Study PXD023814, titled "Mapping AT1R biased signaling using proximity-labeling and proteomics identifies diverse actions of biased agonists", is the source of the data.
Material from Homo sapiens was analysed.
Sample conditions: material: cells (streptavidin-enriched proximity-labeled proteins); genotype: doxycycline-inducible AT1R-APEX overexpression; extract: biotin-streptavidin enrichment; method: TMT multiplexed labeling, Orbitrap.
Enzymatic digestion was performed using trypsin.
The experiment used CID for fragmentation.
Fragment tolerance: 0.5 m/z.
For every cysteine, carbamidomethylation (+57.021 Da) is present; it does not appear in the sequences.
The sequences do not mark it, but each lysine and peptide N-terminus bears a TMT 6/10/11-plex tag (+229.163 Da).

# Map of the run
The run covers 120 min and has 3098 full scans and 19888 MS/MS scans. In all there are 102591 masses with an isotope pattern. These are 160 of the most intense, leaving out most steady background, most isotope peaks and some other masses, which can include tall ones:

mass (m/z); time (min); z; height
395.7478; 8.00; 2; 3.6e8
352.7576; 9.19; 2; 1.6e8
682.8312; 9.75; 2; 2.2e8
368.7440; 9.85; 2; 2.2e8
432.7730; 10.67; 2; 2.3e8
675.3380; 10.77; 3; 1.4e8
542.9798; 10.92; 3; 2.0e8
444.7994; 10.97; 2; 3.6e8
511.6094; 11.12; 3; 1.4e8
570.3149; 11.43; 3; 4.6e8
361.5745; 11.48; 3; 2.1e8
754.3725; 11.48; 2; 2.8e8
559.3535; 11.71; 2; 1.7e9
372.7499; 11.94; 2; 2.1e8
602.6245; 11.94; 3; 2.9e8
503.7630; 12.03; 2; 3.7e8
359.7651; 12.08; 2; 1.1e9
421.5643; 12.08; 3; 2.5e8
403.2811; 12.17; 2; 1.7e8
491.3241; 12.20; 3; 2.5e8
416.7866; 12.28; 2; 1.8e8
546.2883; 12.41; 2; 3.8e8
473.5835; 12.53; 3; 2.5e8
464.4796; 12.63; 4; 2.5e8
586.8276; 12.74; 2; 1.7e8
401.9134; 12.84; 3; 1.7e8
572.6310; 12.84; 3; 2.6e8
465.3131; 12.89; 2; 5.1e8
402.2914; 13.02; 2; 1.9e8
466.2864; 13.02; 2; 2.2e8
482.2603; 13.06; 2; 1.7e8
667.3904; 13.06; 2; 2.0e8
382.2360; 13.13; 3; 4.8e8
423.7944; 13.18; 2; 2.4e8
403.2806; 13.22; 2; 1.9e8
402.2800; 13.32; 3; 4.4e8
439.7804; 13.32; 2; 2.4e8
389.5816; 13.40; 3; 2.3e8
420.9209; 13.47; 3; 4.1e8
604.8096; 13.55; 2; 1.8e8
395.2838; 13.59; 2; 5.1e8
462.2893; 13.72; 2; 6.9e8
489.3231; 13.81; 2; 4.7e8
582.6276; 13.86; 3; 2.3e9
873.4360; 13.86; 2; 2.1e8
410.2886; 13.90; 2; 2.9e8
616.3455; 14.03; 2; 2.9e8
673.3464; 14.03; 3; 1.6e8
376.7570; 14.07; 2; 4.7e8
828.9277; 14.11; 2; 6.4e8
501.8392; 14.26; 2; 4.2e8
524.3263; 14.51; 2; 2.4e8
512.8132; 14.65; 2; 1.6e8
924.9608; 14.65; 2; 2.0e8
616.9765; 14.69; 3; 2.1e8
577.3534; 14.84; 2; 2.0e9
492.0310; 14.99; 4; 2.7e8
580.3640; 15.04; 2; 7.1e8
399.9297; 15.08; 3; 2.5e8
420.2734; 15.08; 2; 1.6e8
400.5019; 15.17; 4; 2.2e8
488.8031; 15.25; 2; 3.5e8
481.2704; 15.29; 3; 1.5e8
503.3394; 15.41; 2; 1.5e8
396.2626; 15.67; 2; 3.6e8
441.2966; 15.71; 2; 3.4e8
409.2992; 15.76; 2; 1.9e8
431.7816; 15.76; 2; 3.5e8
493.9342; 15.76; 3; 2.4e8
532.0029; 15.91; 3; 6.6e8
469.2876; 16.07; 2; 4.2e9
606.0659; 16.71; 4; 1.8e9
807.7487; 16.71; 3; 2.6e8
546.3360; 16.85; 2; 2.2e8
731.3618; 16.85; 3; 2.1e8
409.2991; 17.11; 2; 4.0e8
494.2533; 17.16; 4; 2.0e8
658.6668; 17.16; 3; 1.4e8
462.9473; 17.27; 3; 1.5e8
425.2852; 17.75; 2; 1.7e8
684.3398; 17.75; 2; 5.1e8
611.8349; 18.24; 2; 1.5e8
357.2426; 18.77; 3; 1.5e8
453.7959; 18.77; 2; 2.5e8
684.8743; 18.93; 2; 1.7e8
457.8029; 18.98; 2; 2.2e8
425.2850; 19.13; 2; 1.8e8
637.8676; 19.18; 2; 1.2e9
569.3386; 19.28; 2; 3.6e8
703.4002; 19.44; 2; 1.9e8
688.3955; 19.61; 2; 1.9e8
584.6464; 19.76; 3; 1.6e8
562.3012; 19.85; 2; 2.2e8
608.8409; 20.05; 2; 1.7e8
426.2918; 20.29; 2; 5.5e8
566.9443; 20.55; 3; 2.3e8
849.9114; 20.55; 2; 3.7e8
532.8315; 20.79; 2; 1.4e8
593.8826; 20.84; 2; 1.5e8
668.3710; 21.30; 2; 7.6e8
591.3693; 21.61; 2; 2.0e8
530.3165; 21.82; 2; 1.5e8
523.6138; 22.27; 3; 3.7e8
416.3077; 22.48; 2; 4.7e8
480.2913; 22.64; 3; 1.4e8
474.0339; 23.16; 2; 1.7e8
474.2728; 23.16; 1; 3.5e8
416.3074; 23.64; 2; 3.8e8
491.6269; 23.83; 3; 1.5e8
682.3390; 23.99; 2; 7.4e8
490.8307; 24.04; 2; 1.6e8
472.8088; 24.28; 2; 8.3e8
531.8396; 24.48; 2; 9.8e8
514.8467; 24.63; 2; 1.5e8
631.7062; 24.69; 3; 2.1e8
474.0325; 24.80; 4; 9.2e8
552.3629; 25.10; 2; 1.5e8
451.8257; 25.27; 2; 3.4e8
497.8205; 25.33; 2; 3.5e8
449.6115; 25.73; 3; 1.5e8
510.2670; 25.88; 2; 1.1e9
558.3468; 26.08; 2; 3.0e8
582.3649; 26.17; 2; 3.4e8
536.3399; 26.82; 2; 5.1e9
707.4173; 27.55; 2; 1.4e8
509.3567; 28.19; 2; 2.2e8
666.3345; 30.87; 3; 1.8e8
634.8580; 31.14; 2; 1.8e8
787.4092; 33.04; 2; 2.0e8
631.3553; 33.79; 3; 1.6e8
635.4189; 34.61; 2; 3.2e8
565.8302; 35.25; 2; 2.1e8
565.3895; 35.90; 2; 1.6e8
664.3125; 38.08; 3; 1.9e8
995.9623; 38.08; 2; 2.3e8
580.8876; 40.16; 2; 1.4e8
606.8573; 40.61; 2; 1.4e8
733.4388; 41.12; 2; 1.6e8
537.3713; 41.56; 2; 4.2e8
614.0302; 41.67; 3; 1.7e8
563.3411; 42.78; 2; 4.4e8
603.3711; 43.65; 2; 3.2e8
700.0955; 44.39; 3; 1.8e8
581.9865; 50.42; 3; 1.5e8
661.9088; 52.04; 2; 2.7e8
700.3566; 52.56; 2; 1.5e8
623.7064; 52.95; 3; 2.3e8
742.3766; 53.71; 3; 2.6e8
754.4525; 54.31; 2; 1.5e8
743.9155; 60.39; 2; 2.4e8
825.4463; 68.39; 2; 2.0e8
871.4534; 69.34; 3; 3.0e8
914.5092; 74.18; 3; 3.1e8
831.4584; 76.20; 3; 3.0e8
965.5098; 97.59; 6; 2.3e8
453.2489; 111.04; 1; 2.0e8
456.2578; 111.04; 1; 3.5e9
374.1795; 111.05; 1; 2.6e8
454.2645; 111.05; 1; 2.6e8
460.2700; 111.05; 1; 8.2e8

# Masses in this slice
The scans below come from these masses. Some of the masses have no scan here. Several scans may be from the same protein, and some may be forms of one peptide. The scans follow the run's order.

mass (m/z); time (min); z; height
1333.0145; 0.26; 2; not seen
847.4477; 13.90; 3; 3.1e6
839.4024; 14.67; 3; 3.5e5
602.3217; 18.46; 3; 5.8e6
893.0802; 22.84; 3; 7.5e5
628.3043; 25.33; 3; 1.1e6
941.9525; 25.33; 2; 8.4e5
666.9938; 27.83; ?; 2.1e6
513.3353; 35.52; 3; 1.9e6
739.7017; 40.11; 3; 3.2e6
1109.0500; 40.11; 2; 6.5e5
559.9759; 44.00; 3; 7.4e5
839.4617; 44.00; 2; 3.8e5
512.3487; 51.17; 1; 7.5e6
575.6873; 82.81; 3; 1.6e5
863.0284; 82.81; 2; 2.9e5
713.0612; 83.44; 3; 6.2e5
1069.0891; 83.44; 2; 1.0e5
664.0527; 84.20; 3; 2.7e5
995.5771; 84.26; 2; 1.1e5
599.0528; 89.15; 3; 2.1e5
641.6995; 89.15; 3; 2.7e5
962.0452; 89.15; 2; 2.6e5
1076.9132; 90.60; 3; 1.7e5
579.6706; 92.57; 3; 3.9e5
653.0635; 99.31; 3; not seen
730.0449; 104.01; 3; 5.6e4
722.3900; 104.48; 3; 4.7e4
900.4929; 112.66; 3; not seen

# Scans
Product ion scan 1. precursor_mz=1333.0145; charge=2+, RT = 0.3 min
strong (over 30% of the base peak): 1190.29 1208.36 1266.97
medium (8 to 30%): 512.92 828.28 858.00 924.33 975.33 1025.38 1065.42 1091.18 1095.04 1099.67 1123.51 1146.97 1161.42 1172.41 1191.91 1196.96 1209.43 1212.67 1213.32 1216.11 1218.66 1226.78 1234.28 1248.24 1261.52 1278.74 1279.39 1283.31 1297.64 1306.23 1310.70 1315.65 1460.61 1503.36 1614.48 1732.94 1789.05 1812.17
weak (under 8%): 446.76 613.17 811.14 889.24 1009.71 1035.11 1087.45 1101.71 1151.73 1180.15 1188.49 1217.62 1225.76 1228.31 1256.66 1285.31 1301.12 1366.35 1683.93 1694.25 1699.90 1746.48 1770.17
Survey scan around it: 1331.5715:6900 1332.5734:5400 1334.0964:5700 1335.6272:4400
Candidates: none found

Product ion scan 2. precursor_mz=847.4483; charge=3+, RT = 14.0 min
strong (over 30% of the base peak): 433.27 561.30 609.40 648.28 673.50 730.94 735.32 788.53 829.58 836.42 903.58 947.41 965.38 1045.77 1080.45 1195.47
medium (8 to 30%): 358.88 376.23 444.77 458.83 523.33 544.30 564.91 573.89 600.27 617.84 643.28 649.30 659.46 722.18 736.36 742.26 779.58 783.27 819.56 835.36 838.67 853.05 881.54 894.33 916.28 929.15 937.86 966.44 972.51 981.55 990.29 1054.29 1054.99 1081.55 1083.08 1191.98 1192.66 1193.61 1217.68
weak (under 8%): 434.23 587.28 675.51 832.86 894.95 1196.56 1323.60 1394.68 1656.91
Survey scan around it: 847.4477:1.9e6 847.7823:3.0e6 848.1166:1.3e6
Candidates: {"KETVETAQDDETSSQGK": "high, 99%"}
Annotated peaks:
788.53	b10++
730.94	b9++
836.42	y6
735.32	y5
433.27	y2
673.50	b8++
648.28	y4
903.58	b12++
947.41	b13++ or y7-H2O
1080.45	y8
609.40	b7++
965.38	y7
561.30	y3
1195.47	y9
573.89	b6++
523.33	b5++
853.05	b11++
1054.99	b15++
981.55	b14-H2O++
376.23	y1
779.58	b10-H2O++
736.36	y5 13C
990.29	b14++
894.33	b12-H2O++
544.30	y3-NH3
1083.08	b16++
649.30	y4 13C
966.44	y7 13C
1081.55	y8 13C
1217.68	b7
458.83	b4++
358.88	b2++
1196.56	y9 13C
1323.60	y10
434.23	y2 13C
587.28	b1
1394.68	y11

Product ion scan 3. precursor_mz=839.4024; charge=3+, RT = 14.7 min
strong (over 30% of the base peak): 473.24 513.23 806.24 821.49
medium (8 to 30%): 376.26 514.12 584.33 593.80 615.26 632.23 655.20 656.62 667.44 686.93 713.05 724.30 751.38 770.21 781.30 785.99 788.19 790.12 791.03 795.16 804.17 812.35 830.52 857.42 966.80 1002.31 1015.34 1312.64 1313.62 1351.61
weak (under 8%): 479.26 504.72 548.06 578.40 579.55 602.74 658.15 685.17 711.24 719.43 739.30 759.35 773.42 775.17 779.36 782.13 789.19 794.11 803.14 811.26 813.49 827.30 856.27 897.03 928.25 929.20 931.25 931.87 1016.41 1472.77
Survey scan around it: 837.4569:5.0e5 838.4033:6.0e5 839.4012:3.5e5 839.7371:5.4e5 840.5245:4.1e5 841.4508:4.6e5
Candidates: {"SVSESHTSCPAESASDAAPLQR": "high, 99%"}
Annotated peaks:
821.49	b14-H2O++
513.23	y4
830.52	b14++
655.20	y6
1312.64	y13
857.42	y8
1015.34	y10
795.16	b13++
751.38	b12++
1002.31	b18++
966.80	b17++
584.33	y5
770.21	y7
632.23	b4
785.99	b13-H2O++
656.62	y13++
686.93	b11++
514.12	y4 13C
1313.62	y13 13C
1016.41	y10 13C
1472.77	y14
931.25	b16++
602.74	b9++
856.27	b6
928.25	y9
479.26	b7++
719.43	b5

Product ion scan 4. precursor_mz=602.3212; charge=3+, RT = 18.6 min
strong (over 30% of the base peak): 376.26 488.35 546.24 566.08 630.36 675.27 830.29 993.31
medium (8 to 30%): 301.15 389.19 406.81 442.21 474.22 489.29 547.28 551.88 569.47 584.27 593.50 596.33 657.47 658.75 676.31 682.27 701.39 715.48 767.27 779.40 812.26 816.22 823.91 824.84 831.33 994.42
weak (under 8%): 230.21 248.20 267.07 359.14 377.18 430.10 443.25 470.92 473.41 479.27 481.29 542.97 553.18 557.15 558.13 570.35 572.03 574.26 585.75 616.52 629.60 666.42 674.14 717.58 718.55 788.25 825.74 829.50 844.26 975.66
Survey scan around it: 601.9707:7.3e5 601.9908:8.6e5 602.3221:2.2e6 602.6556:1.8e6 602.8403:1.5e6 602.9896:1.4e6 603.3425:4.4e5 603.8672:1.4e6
Candidates: {"EDQVEYHEGLK": "high, 99%"}
Annotated peaks:
546.24	y3
675.27	y4
830.29	b5
630.36	b8++
566.08	b7++
993.31	b6
376.26	y1
488.35	y6++
658.75	b9++
406.81	y5++ or b5-H2O++
701.39	b4
474.22	b2
584.27	b3-H2O
657.47	y9-H2O++ or y4-H2O
676.31	y4 13C
596.33	p-H2O+++
547.28	y3 13C
994.42	b6 13C
715.48	b10++
831.33	b5 13C
812.26	y5 or b5-H2O
574.26	a3
666.42	y9++
377.18	y1 13C

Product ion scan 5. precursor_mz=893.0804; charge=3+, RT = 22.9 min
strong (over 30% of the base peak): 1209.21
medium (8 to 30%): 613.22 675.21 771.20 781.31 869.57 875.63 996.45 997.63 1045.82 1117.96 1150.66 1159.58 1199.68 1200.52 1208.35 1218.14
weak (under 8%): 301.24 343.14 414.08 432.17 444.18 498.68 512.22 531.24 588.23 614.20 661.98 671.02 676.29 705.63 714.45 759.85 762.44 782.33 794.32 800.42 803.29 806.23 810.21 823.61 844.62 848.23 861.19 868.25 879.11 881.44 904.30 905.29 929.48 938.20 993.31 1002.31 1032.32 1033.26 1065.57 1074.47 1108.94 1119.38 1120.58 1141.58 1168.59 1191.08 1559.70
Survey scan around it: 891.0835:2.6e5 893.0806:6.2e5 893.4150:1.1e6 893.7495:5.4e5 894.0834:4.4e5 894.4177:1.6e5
Candidates: {"QPMPSPSEGSLSSGGMDQGSDAPAR isolated at M+2": "low, 55%"}
Annotated peaks:
1159.58	y24++
1199.68	a10
1150.66	y24-H2O++
1045.82	y22++
512.22	y5-NH3
343.14	y3
714.45	b12++

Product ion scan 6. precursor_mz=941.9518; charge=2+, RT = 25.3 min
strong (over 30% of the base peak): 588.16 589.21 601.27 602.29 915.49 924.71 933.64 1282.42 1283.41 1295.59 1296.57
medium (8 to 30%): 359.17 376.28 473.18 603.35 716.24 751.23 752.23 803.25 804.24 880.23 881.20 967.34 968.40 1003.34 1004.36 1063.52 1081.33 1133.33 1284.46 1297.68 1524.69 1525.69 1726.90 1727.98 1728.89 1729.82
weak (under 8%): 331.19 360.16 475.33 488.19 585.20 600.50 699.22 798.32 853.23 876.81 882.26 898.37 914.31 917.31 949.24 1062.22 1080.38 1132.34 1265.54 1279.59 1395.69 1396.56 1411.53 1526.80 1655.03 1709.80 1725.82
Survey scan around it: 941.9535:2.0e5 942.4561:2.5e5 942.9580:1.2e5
Candidates: {"ENDYESISDLQQGR": "high, 99%"}
Annotated peaks:
588.16	b3
601.27	y5
933.64	p-NH3++
589.21	b3 13C
1295.59	y11
1282.42	b9
880.23	b5
1003.34	y9
751.23	b4
803.25	y7
473.18	b2
1524.69	y13
359.17	b1
967.34	b6
716.24	y6
1265.54	b9-NH3
898.37	y8-H2O
1080.38	b7
1132.34	y10
331.19	a1
699.22	y6-NH3
1395.69	b10
488.19	y4
949.24	b6-H2O

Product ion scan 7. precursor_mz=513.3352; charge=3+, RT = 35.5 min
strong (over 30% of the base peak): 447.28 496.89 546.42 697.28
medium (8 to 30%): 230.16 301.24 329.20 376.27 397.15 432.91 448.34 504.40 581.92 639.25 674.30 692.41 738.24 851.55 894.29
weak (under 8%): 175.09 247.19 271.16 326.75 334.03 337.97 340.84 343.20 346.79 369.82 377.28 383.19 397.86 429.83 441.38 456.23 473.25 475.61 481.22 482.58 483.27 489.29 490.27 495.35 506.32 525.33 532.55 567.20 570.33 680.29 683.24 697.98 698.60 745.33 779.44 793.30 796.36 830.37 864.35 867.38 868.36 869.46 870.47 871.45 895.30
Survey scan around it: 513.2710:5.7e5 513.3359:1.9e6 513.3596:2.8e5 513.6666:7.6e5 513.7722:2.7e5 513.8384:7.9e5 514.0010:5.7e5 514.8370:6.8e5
Candidates: {"SHLIIAQVAK": "fairly high, 95%"}
Annotated peaks:
546.42	y3 or b8++
447.28	y2
496.89	b7++
376.27	y1
432.91	b6++
581.92	b9++
397.15	b5++
448.34	y2 13C
674.30	y4
680.29	b4
429.83	y6++
745.33	y5
377.28	y1 13C
567.20	b3

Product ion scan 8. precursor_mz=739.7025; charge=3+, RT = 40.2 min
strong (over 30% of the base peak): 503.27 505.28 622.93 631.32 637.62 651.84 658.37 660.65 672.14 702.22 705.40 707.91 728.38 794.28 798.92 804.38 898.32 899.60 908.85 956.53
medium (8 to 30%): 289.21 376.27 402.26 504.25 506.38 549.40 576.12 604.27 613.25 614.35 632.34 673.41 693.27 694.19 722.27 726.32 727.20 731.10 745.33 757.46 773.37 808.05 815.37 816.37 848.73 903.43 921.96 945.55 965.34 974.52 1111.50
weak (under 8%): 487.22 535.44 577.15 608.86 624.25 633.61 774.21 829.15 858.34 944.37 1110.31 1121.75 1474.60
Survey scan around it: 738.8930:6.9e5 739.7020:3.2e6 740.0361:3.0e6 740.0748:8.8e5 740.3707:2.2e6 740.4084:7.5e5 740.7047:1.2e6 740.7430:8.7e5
Candidates: {"PSEEPEPDYEAIQTLNR": "high, 99%"}
Annotated peaks:
899.60	b14-H2O++
898.32	b6
660.65	y11++
794.28	b12++
908.85	b14++
702.22	b10++
631.32	y5
503.27	y4
728.38	b11-H2O++
672.14	b4
637.62	b9++
289.21	y2
632.34	y5 13C
614.35	y5-NH3
504.25	y4 13C
815.37	y7
402.26	y3
613.25	y5-H2O
816.37	y7 13C
965.34	b15++
726.32	y6-H2O
773.37	y13++
1110.31	b8
944.37	y8
829.15	y14-H2O++
858.34	b13++

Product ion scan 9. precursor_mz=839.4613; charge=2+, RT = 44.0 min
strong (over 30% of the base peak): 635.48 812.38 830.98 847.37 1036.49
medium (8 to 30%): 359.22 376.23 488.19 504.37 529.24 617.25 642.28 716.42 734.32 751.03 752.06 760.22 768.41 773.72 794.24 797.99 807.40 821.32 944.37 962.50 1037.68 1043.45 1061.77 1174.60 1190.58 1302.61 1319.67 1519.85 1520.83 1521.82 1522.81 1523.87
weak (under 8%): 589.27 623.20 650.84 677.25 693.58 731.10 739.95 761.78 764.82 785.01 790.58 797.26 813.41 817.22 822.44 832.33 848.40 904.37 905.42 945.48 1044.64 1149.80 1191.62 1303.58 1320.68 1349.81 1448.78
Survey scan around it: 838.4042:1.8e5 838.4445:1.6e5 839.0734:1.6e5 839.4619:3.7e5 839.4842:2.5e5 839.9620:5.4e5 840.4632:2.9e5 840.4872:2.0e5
Candidates: {"EEEVDLVMQK": "high, 99%"}
Annotated peaks:
635.48	y3
847.37	y5
1043.45	b7
376.23	y1
617.25	b3
944.37	b6
716.42	b4 or y4-H2O
962.50	y6
1061.77	y7
734.32	y4
488.19	b2
1190.58	y8
504.37	y2
1174.60	b8
1302.61	b9
1319.67	y9
359.22	b1
848.40	y5 13C
1320.68	y9 13C
1303.58	b9 13C
1191.62	y8 13C
589.27	a3

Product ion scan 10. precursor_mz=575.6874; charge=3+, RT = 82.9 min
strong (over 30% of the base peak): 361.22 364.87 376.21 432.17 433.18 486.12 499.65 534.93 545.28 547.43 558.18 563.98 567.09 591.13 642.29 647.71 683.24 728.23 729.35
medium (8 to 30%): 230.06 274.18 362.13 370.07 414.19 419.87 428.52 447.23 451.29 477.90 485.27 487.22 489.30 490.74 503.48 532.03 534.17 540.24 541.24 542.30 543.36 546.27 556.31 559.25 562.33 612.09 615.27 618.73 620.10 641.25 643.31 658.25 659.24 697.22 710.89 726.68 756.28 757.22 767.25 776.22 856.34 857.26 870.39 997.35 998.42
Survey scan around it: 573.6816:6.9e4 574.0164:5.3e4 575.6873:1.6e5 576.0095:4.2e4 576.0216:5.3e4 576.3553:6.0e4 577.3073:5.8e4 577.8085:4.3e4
Candidates: {"LAQVSPELLLASVR": "high, 99%"}
Annotated peaks:
499.65	y9++
647.71	b10++
432.17	y4
683.24	b11++
591.13	b9++
361.22	y3
728.23	b5
545.28	y5
641.25	b4
546.27	y5 13C
362.13	y3 13C
726.68	b12++
542.30	b3
658.25	y6
477.90	b7++
274.18	y2
414.19	b2
997.35	y9
776.22	b13++

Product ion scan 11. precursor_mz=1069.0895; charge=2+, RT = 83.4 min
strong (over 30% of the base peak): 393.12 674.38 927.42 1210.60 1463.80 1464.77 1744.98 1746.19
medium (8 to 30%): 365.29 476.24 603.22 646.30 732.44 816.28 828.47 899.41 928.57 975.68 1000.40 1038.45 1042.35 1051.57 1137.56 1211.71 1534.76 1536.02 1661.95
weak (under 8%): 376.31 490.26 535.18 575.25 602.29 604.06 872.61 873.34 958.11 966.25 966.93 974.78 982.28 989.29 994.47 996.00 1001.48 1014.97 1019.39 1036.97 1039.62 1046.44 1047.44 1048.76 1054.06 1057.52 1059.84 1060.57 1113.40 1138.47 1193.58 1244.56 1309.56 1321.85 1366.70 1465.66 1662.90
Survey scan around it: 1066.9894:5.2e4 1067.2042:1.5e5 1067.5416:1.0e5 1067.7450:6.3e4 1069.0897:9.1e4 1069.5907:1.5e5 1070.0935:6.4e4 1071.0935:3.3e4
Candidates: {"YPLAPGVPLPSPQDLMGR": "high, 99%"}
Annotated peaks:
1463.80	y14
1210.60	y11
674.38	b4
1744.98	y17
1464.77	y14 13C
927.42	b7
393.12	b1
603.22	b3
1000.40	y9
1211.71	y11 13C
476.24	y4
899.41	a7
1661.95	b14
1534.76	y15
1137.56	b9
732.44	y14++
646.30	a4 or y12-H2O++
828.47	b6
816.28	y7
365.29	a1
928.57	b7 13C
575.25	a3
1001.48	y9 13C
490.26	b2
604.06	b3 13C
1321.85	b11
1366.70	y13
1662.90	b14 13C
1309.56	y12
1113.40	y10
1193.58	y11-NH3
1138.47	b9 13C

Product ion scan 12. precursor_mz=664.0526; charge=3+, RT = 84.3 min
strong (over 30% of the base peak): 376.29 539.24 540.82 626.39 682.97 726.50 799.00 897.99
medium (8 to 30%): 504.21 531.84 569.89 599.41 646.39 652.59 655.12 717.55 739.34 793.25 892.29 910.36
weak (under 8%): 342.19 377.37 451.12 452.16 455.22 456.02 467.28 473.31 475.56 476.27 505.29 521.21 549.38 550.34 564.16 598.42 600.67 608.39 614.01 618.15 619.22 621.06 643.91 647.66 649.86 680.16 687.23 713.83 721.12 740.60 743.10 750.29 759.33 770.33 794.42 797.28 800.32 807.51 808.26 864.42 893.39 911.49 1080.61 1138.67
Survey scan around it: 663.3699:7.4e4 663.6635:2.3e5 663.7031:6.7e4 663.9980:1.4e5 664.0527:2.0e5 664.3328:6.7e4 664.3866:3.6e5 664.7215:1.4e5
Candidates: {"NPNLELPMLLSYK": "high, 99%"}
Annotated peaks:
626.39	y3 or b9++
376.29	y1
799.00	b12-H2O++
539.24	y2
726.50	b11++
682.97	b10++
540.82	y7++
910.36	b6
717.55	b11-H2O++
569.89	b8++
739.34	y4
892.29	b6-H2O
531.84	y7-H2O++
504.21	b7++
797.28	b5
377.37	y1 13C
1138.67	b8
911.49	b6 13C
521.21	y2-H2O
1080.61	y7

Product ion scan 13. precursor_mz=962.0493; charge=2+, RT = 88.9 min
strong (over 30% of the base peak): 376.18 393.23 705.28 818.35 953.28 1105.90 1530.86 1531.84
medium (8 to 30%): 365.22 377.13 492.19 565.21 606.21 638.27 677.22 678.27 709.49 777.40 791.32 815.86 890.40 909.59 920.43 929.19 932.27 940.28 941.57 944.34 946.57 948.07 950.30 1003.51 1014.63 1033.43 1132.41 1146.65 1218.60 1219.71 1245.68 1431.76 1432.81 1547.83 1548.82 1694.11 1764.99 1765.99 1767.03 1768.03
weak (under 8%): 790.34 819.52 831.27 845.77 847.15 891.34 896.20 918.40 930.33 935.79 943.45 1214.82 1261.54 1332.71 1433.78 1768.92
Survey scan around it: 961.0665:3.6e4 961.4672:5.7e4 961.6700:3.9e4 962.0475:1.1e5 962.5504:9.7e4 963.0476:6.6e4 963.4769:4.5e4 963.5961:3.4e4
Candidates: {"YPTAEEILVLGGYLR": "fairly high, 90%", "FDNVLPVSLAFDK": "very low, 5%"}
The fragments do not clearly separate these candidates.
Annotated peaks (first sequence):
1530.86	y14
1531.84	y14 13C
393.23	b1
953.28	p-H2O++
1245.68	b9
365.22	a1
890.40	y8
1146.65	b8
920.43	b6
1003.51	y9
1033.43	b7
565.21	y5
791.32	b5
777.40	y7
891.34	y8 13C
1332.71	y12

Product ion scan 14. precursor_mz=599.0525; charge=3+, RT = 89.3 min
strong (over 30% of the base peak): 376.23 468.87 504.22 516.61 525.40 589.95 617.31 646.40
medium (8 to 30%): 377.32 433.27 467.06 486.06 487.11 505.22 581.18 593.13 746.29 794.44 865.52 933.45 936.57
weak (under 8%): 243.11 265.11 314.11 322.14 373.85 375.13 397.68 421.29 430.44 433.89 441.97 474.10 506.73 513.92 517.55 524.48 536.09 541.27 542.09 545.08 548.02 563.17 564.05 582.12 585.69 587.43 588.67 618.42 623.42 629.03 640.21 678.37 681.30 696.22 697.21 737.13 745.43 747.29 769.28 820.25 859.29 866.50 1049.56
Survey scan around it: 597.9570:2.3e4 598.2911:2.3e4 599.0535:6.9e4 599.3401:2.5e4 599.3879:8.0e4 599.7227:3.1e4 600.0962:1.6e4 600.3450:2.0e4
Candidates: {"QLPLLAAIEIQK": "high, 99%"}
Annotated peaks:
504.22	y2
589.95	b9++
646.40	b10++
376.23	y1
525.40	b8++
516.61	b8-H2O++
468.87	b7++
617.31	y3
746.29	y4
505.22	y2 13C
936.57	b7
593.13	p-H2O+++
433.27	b6++
865.52	b6
794.44	b5
377.32	y1 13C
618.42	y3 13C
747.29	y4 13C
1049.56	b8
681.30	b4
866.50	b6 13C

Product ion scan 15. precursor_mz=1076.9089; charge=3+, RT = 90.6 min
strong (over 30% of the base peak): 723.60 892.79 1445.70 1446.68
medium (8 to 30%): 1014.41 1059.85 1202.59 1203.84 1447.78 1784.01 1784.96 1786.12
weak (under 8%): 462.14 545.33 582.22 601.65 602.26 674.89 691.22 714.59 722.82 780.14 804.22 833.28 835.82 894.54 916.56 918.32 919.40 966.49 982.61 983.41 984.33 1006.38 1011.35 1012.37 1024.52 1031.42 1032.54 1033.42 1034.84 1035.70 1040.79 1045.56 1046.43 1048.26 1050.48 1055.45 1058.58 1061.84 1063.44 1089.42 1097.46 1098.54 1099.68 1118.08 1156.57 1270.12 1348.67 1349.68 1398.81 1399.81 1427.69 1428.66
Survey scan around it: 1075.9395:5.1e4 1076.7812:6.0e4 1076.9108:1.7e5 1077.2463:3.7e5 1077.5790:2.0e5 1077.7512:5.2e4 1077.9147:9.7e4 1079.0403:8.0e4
Candidates: {"IITFEQQLPVSANLPPGYLNLNDAESR": "fairly high, 90%"}
Annotated peaks:
892.79	b14++
723.60	y13++
1445.70	y13
1446.68	y13 13C
1202.59	b8
1784.96	b14 13C
1014.41	y9-NH3 or y19++
1784.01	b14
918.32	y8
1031.42	y9
1398.81	b10
1399.81	b10 13C
691.22	y6
919.40	y8 13C
1089.42	b7
674.89	y12++
1428.66	y13-NH3
833.28	b5
804.22	y7
1427.69	y13-H2O
1032.54	y9 13C
462.14	y4

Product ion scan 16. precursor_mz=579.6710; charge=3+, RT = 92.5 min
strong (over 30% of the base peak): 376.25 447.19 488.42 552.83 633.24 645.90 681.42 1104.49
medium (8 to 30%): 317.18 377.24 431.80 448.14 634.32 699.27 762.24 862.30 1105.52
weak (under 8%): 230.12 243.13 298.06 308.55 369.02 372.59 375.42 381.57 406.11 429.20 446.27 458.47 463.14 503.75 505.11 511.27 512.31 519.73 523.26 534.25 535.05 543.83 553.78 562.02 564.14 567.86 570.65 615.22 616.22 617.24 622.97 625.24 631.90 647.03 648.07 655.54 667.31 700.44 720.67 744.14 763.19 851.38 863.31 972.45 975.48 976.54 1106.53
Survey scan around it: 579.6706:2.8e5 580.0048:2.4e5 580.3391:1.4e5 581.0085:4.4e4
Candidates: {"NILEYLEWAK": "high, 99%"}
Annotated peaks:
376.25	y1
681.42	b9++
447.19	y2
645.90	b8++
552.83	b7++
633.24	y3
488.42	b6++
1104.49	b7
377.24	y1 13C
448.14	y2 13C
862.30	b5
317.18	y3++
431.80	b5++
762.24	y4
1105.52	b7 13C
699.27	b4
634.32	y3 13C
975.48	b6
631.90	y8-H2O++
976.54	b6 13C
863.31	b5 13C
381.57	y4++
700.44	b4 13C
615.22	y3-H2O
763.19	y4 13C

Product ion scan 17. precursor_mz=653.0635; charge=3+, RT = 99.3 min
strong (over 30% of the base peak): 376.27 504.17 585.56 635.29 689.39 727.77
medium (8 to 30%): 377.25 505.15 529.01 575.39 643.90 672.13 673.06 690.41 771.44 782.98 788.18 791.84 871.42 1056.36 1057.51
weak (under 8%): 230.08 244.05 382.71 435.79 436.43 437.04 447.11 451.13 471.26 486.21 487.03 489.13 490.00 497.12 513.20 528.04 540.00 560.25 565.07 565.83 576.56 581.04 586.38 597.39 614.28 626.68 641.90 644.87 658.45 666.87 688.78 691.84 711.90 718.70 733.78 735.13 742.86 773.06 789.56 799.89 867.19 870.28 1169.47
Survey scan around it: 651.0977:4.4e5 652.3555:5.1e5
Candidates: {"SLEVLVADLVNAQK": "high, 99%"}
Annotated peaks:
635.29	b10++
727.77	b12++
376.27	y1
504.17	y2
689.39	y4
585.56	b9++
575.39	y3
529.01	b8++
771.44	b5
505.15	y2 13C
377.25	y1 13C
788.18	y5
690.41	y4 13C
791.84	b13++
1056.36	b8
471.26	b7++
486.21	y2-H2O
576.56	y3 13C
658.45	b4

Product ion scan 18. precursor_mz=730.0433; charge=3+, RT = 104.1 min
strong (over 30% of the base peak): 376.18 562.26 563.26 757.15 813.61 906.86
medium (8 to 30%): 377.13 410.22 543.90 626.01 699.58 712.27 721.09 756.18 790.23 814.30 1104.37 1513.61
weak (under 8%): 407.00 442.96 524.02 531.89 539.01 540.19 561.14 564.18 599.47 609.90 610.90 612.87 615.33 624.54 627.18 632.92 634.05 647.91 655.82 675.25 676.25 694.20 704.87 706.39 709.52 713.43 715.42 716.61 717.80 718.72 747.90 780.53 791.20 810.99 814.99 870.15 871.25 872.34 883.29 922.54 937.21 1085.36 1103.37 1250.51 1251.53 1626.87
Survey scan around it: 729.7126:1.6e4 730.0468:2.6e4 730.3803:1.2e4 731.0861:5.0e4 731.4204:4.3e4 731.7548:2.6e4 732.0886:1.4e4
Candidates: not identified

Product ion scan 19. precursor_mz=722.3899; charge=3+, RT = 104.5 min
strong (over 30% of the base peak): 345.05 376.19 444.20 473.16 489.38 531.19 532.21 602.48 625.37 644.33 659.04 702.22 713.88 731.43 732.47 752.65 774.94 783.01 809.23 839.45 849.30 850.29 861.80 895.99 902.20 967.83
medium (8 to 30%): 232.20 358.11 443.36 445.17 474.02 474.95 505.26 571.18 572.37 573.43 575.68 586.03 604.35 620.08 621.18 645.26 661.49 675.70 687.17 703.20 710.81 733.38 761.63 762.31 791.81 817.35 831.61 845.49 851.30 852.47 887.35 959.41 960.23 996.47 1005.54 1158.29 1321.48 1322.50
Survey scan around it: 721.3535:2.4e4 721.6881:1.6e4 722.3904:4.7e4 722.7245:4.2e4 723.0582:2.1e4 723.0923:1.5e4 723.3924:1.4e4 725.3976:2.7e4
Candidates: {"DLLMFPMEDISISVIGR": "high, 99%"}
Annotated peaks:
849.30	b5
531.19	y5
444.20	y4
731.43	y7
850.29	b5 13C
702.22	b4
659.04	y12++
967.83	b15++
532.21	y5 13C
861.80	b13++
644.33	y6
345.05	y3 or b1
703.20	b4 13C
761.63	b11++
661.49	b9++
445.17	y4 13C
852.47	b13-H2O++
959.41	y9
232.20	y2
571.18	b3
1321.48	b9
845.49	y15-H2O++
996.47	b16++

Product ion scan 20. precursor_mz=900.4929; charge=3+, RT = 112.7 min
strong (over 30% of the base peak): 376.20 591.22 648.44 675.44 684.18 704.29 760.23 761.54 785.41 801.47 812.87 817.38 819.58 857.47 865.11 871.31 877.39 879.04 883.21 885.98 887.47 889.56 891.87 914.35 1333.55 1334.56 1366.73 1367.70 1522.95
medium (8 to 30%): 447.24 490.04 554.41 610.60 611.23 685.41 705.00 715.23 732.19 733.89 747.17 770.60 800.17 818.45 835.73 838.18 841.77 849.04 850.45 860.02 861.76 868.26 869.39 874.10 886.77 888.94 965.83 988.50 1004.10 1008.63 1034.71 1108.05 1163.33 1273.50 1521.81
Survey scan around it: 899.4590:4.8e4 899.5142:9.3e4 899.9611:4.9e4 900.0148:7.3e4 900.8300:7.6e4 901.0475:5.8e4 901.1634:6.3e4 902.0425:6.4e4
Candidates: {"DFVLNCEILPPLLELLTNSNR": "fairly high, 90%"}
Annotated peaks:
684.18	y12++
376.20	y3
1333.55	b9
1334.56	b9 13C
1366.73	y12
591.22	y5 or b3
877.39	b13++
704.29	y6
817.38	y7
554.41	b7++
490.04	y4
861.76	y15++

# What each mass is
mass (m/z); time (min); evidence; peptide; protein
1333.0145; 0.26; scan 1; no label; -
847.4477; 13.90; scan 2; KETVETAQDDETSSQGK; DOCK11
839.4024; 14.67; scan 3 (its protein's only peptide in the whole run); SVSESHTSCPAESASDAAPLQR; TBC1D22A (rests on one peptide)
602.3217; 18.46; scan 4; EDQVEYHEGLK; DOCK11
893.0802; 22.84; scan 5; QPMPSPSEGSLSSGGMDQGSDAPAR isolated at M+2 (uncertain); CDC42BPA, if the peptide is right
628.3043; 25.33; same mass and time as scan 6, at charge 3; ENDYESISDLQQGR; PAG1
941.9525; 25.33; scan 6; ENDYESISDLQQGR; PAG1
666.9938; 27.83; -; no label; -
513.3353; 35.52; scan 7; SHLIIAQVAK; BTD
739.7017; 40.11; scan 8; PSEEPEPDYEAIQTLNR; PAG1
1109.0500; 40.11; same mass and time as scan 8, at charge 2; PSEEPEPDYEAIQTLNR; PAG1
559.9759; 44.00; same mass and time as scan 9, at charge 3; EEEVDLVMQK; CDC42BPA
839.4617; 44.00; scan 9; EEEVDLVMQK; CDC42BPA
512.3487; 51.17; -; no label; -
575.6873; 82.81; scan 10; LAQVSPELLLASVR; XPOT
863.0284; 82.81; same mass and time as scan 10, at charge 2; LAQVSPELLLASVR; XPOT
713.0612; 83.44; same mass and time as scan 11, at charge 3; YPLAPGVPLPSPQDLMGR; PLCB3
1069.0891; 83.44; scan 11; YPLAPGVPLPSPQDLMGR; PLCB3
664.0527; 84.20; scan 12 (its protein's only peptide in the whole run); NPNLELPMLLSYK; ATP11C (rests on one peptide)
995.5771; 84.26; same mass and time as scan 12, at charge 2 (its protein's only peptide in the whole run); NPNLELPMLLSYK; ATP11C (rests on one peptide)
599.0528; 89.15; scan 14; QLPLLAAIEIQK; BTD
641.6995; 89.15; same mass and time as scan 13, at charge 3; YPTAEEILVLGGYLR; PPP1R18
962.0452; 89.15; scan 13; YPTAEEILVLGGYLR; PPP1R18
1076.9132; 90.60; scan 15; IITFEQQLPVSANLPPGYLNLNDAESR; DOCK11
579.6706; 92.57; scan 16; NILEYLEWAK; CDC42BPA
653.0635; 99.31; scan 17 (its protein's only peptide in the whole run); SLEVLVADLVNAQK; XIAP (rests on one peptide)
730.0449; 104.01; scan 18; no label; -
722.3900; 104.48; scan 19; DLLMFPMEDISISVIGR; DOCK11
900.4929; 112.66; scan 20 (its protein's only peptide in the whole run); DFVLNCEILPPLLELLTNSNR; KPNA5 (rests on one peptide)

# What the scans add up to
- Scans 2, 4, 15 and 19: 4 peptides of Dedicator of cytokinesis protein 11 (DOCK11, Q5JSL3). These scans cover residues 63-79, 283-299, 768-794 and 2007-2017 of its 2073 residues.
- Scans 6 and 8: 2 peptides of Phosphoprotein associated with glycosphingolipid-enriched microdomains 1 (PAG1, Q9NWQ8). These scans cover residues 379-395 and 414-427 of its 432 residues.
- Scans 7 and 14: 2 peptides of Biotinidase (BTD, P43251). These scans cover residues 275-286 and 330-339 of its 543 residues.
- Scans 9 and 16: 2 peptides of Serine/threonine-protein kinase MRCK alpha (CDC42BPA, Q5VT25). These scans cover residues 52-61 and 604-613 of its 1732 residues. Scan 5 may belong here too.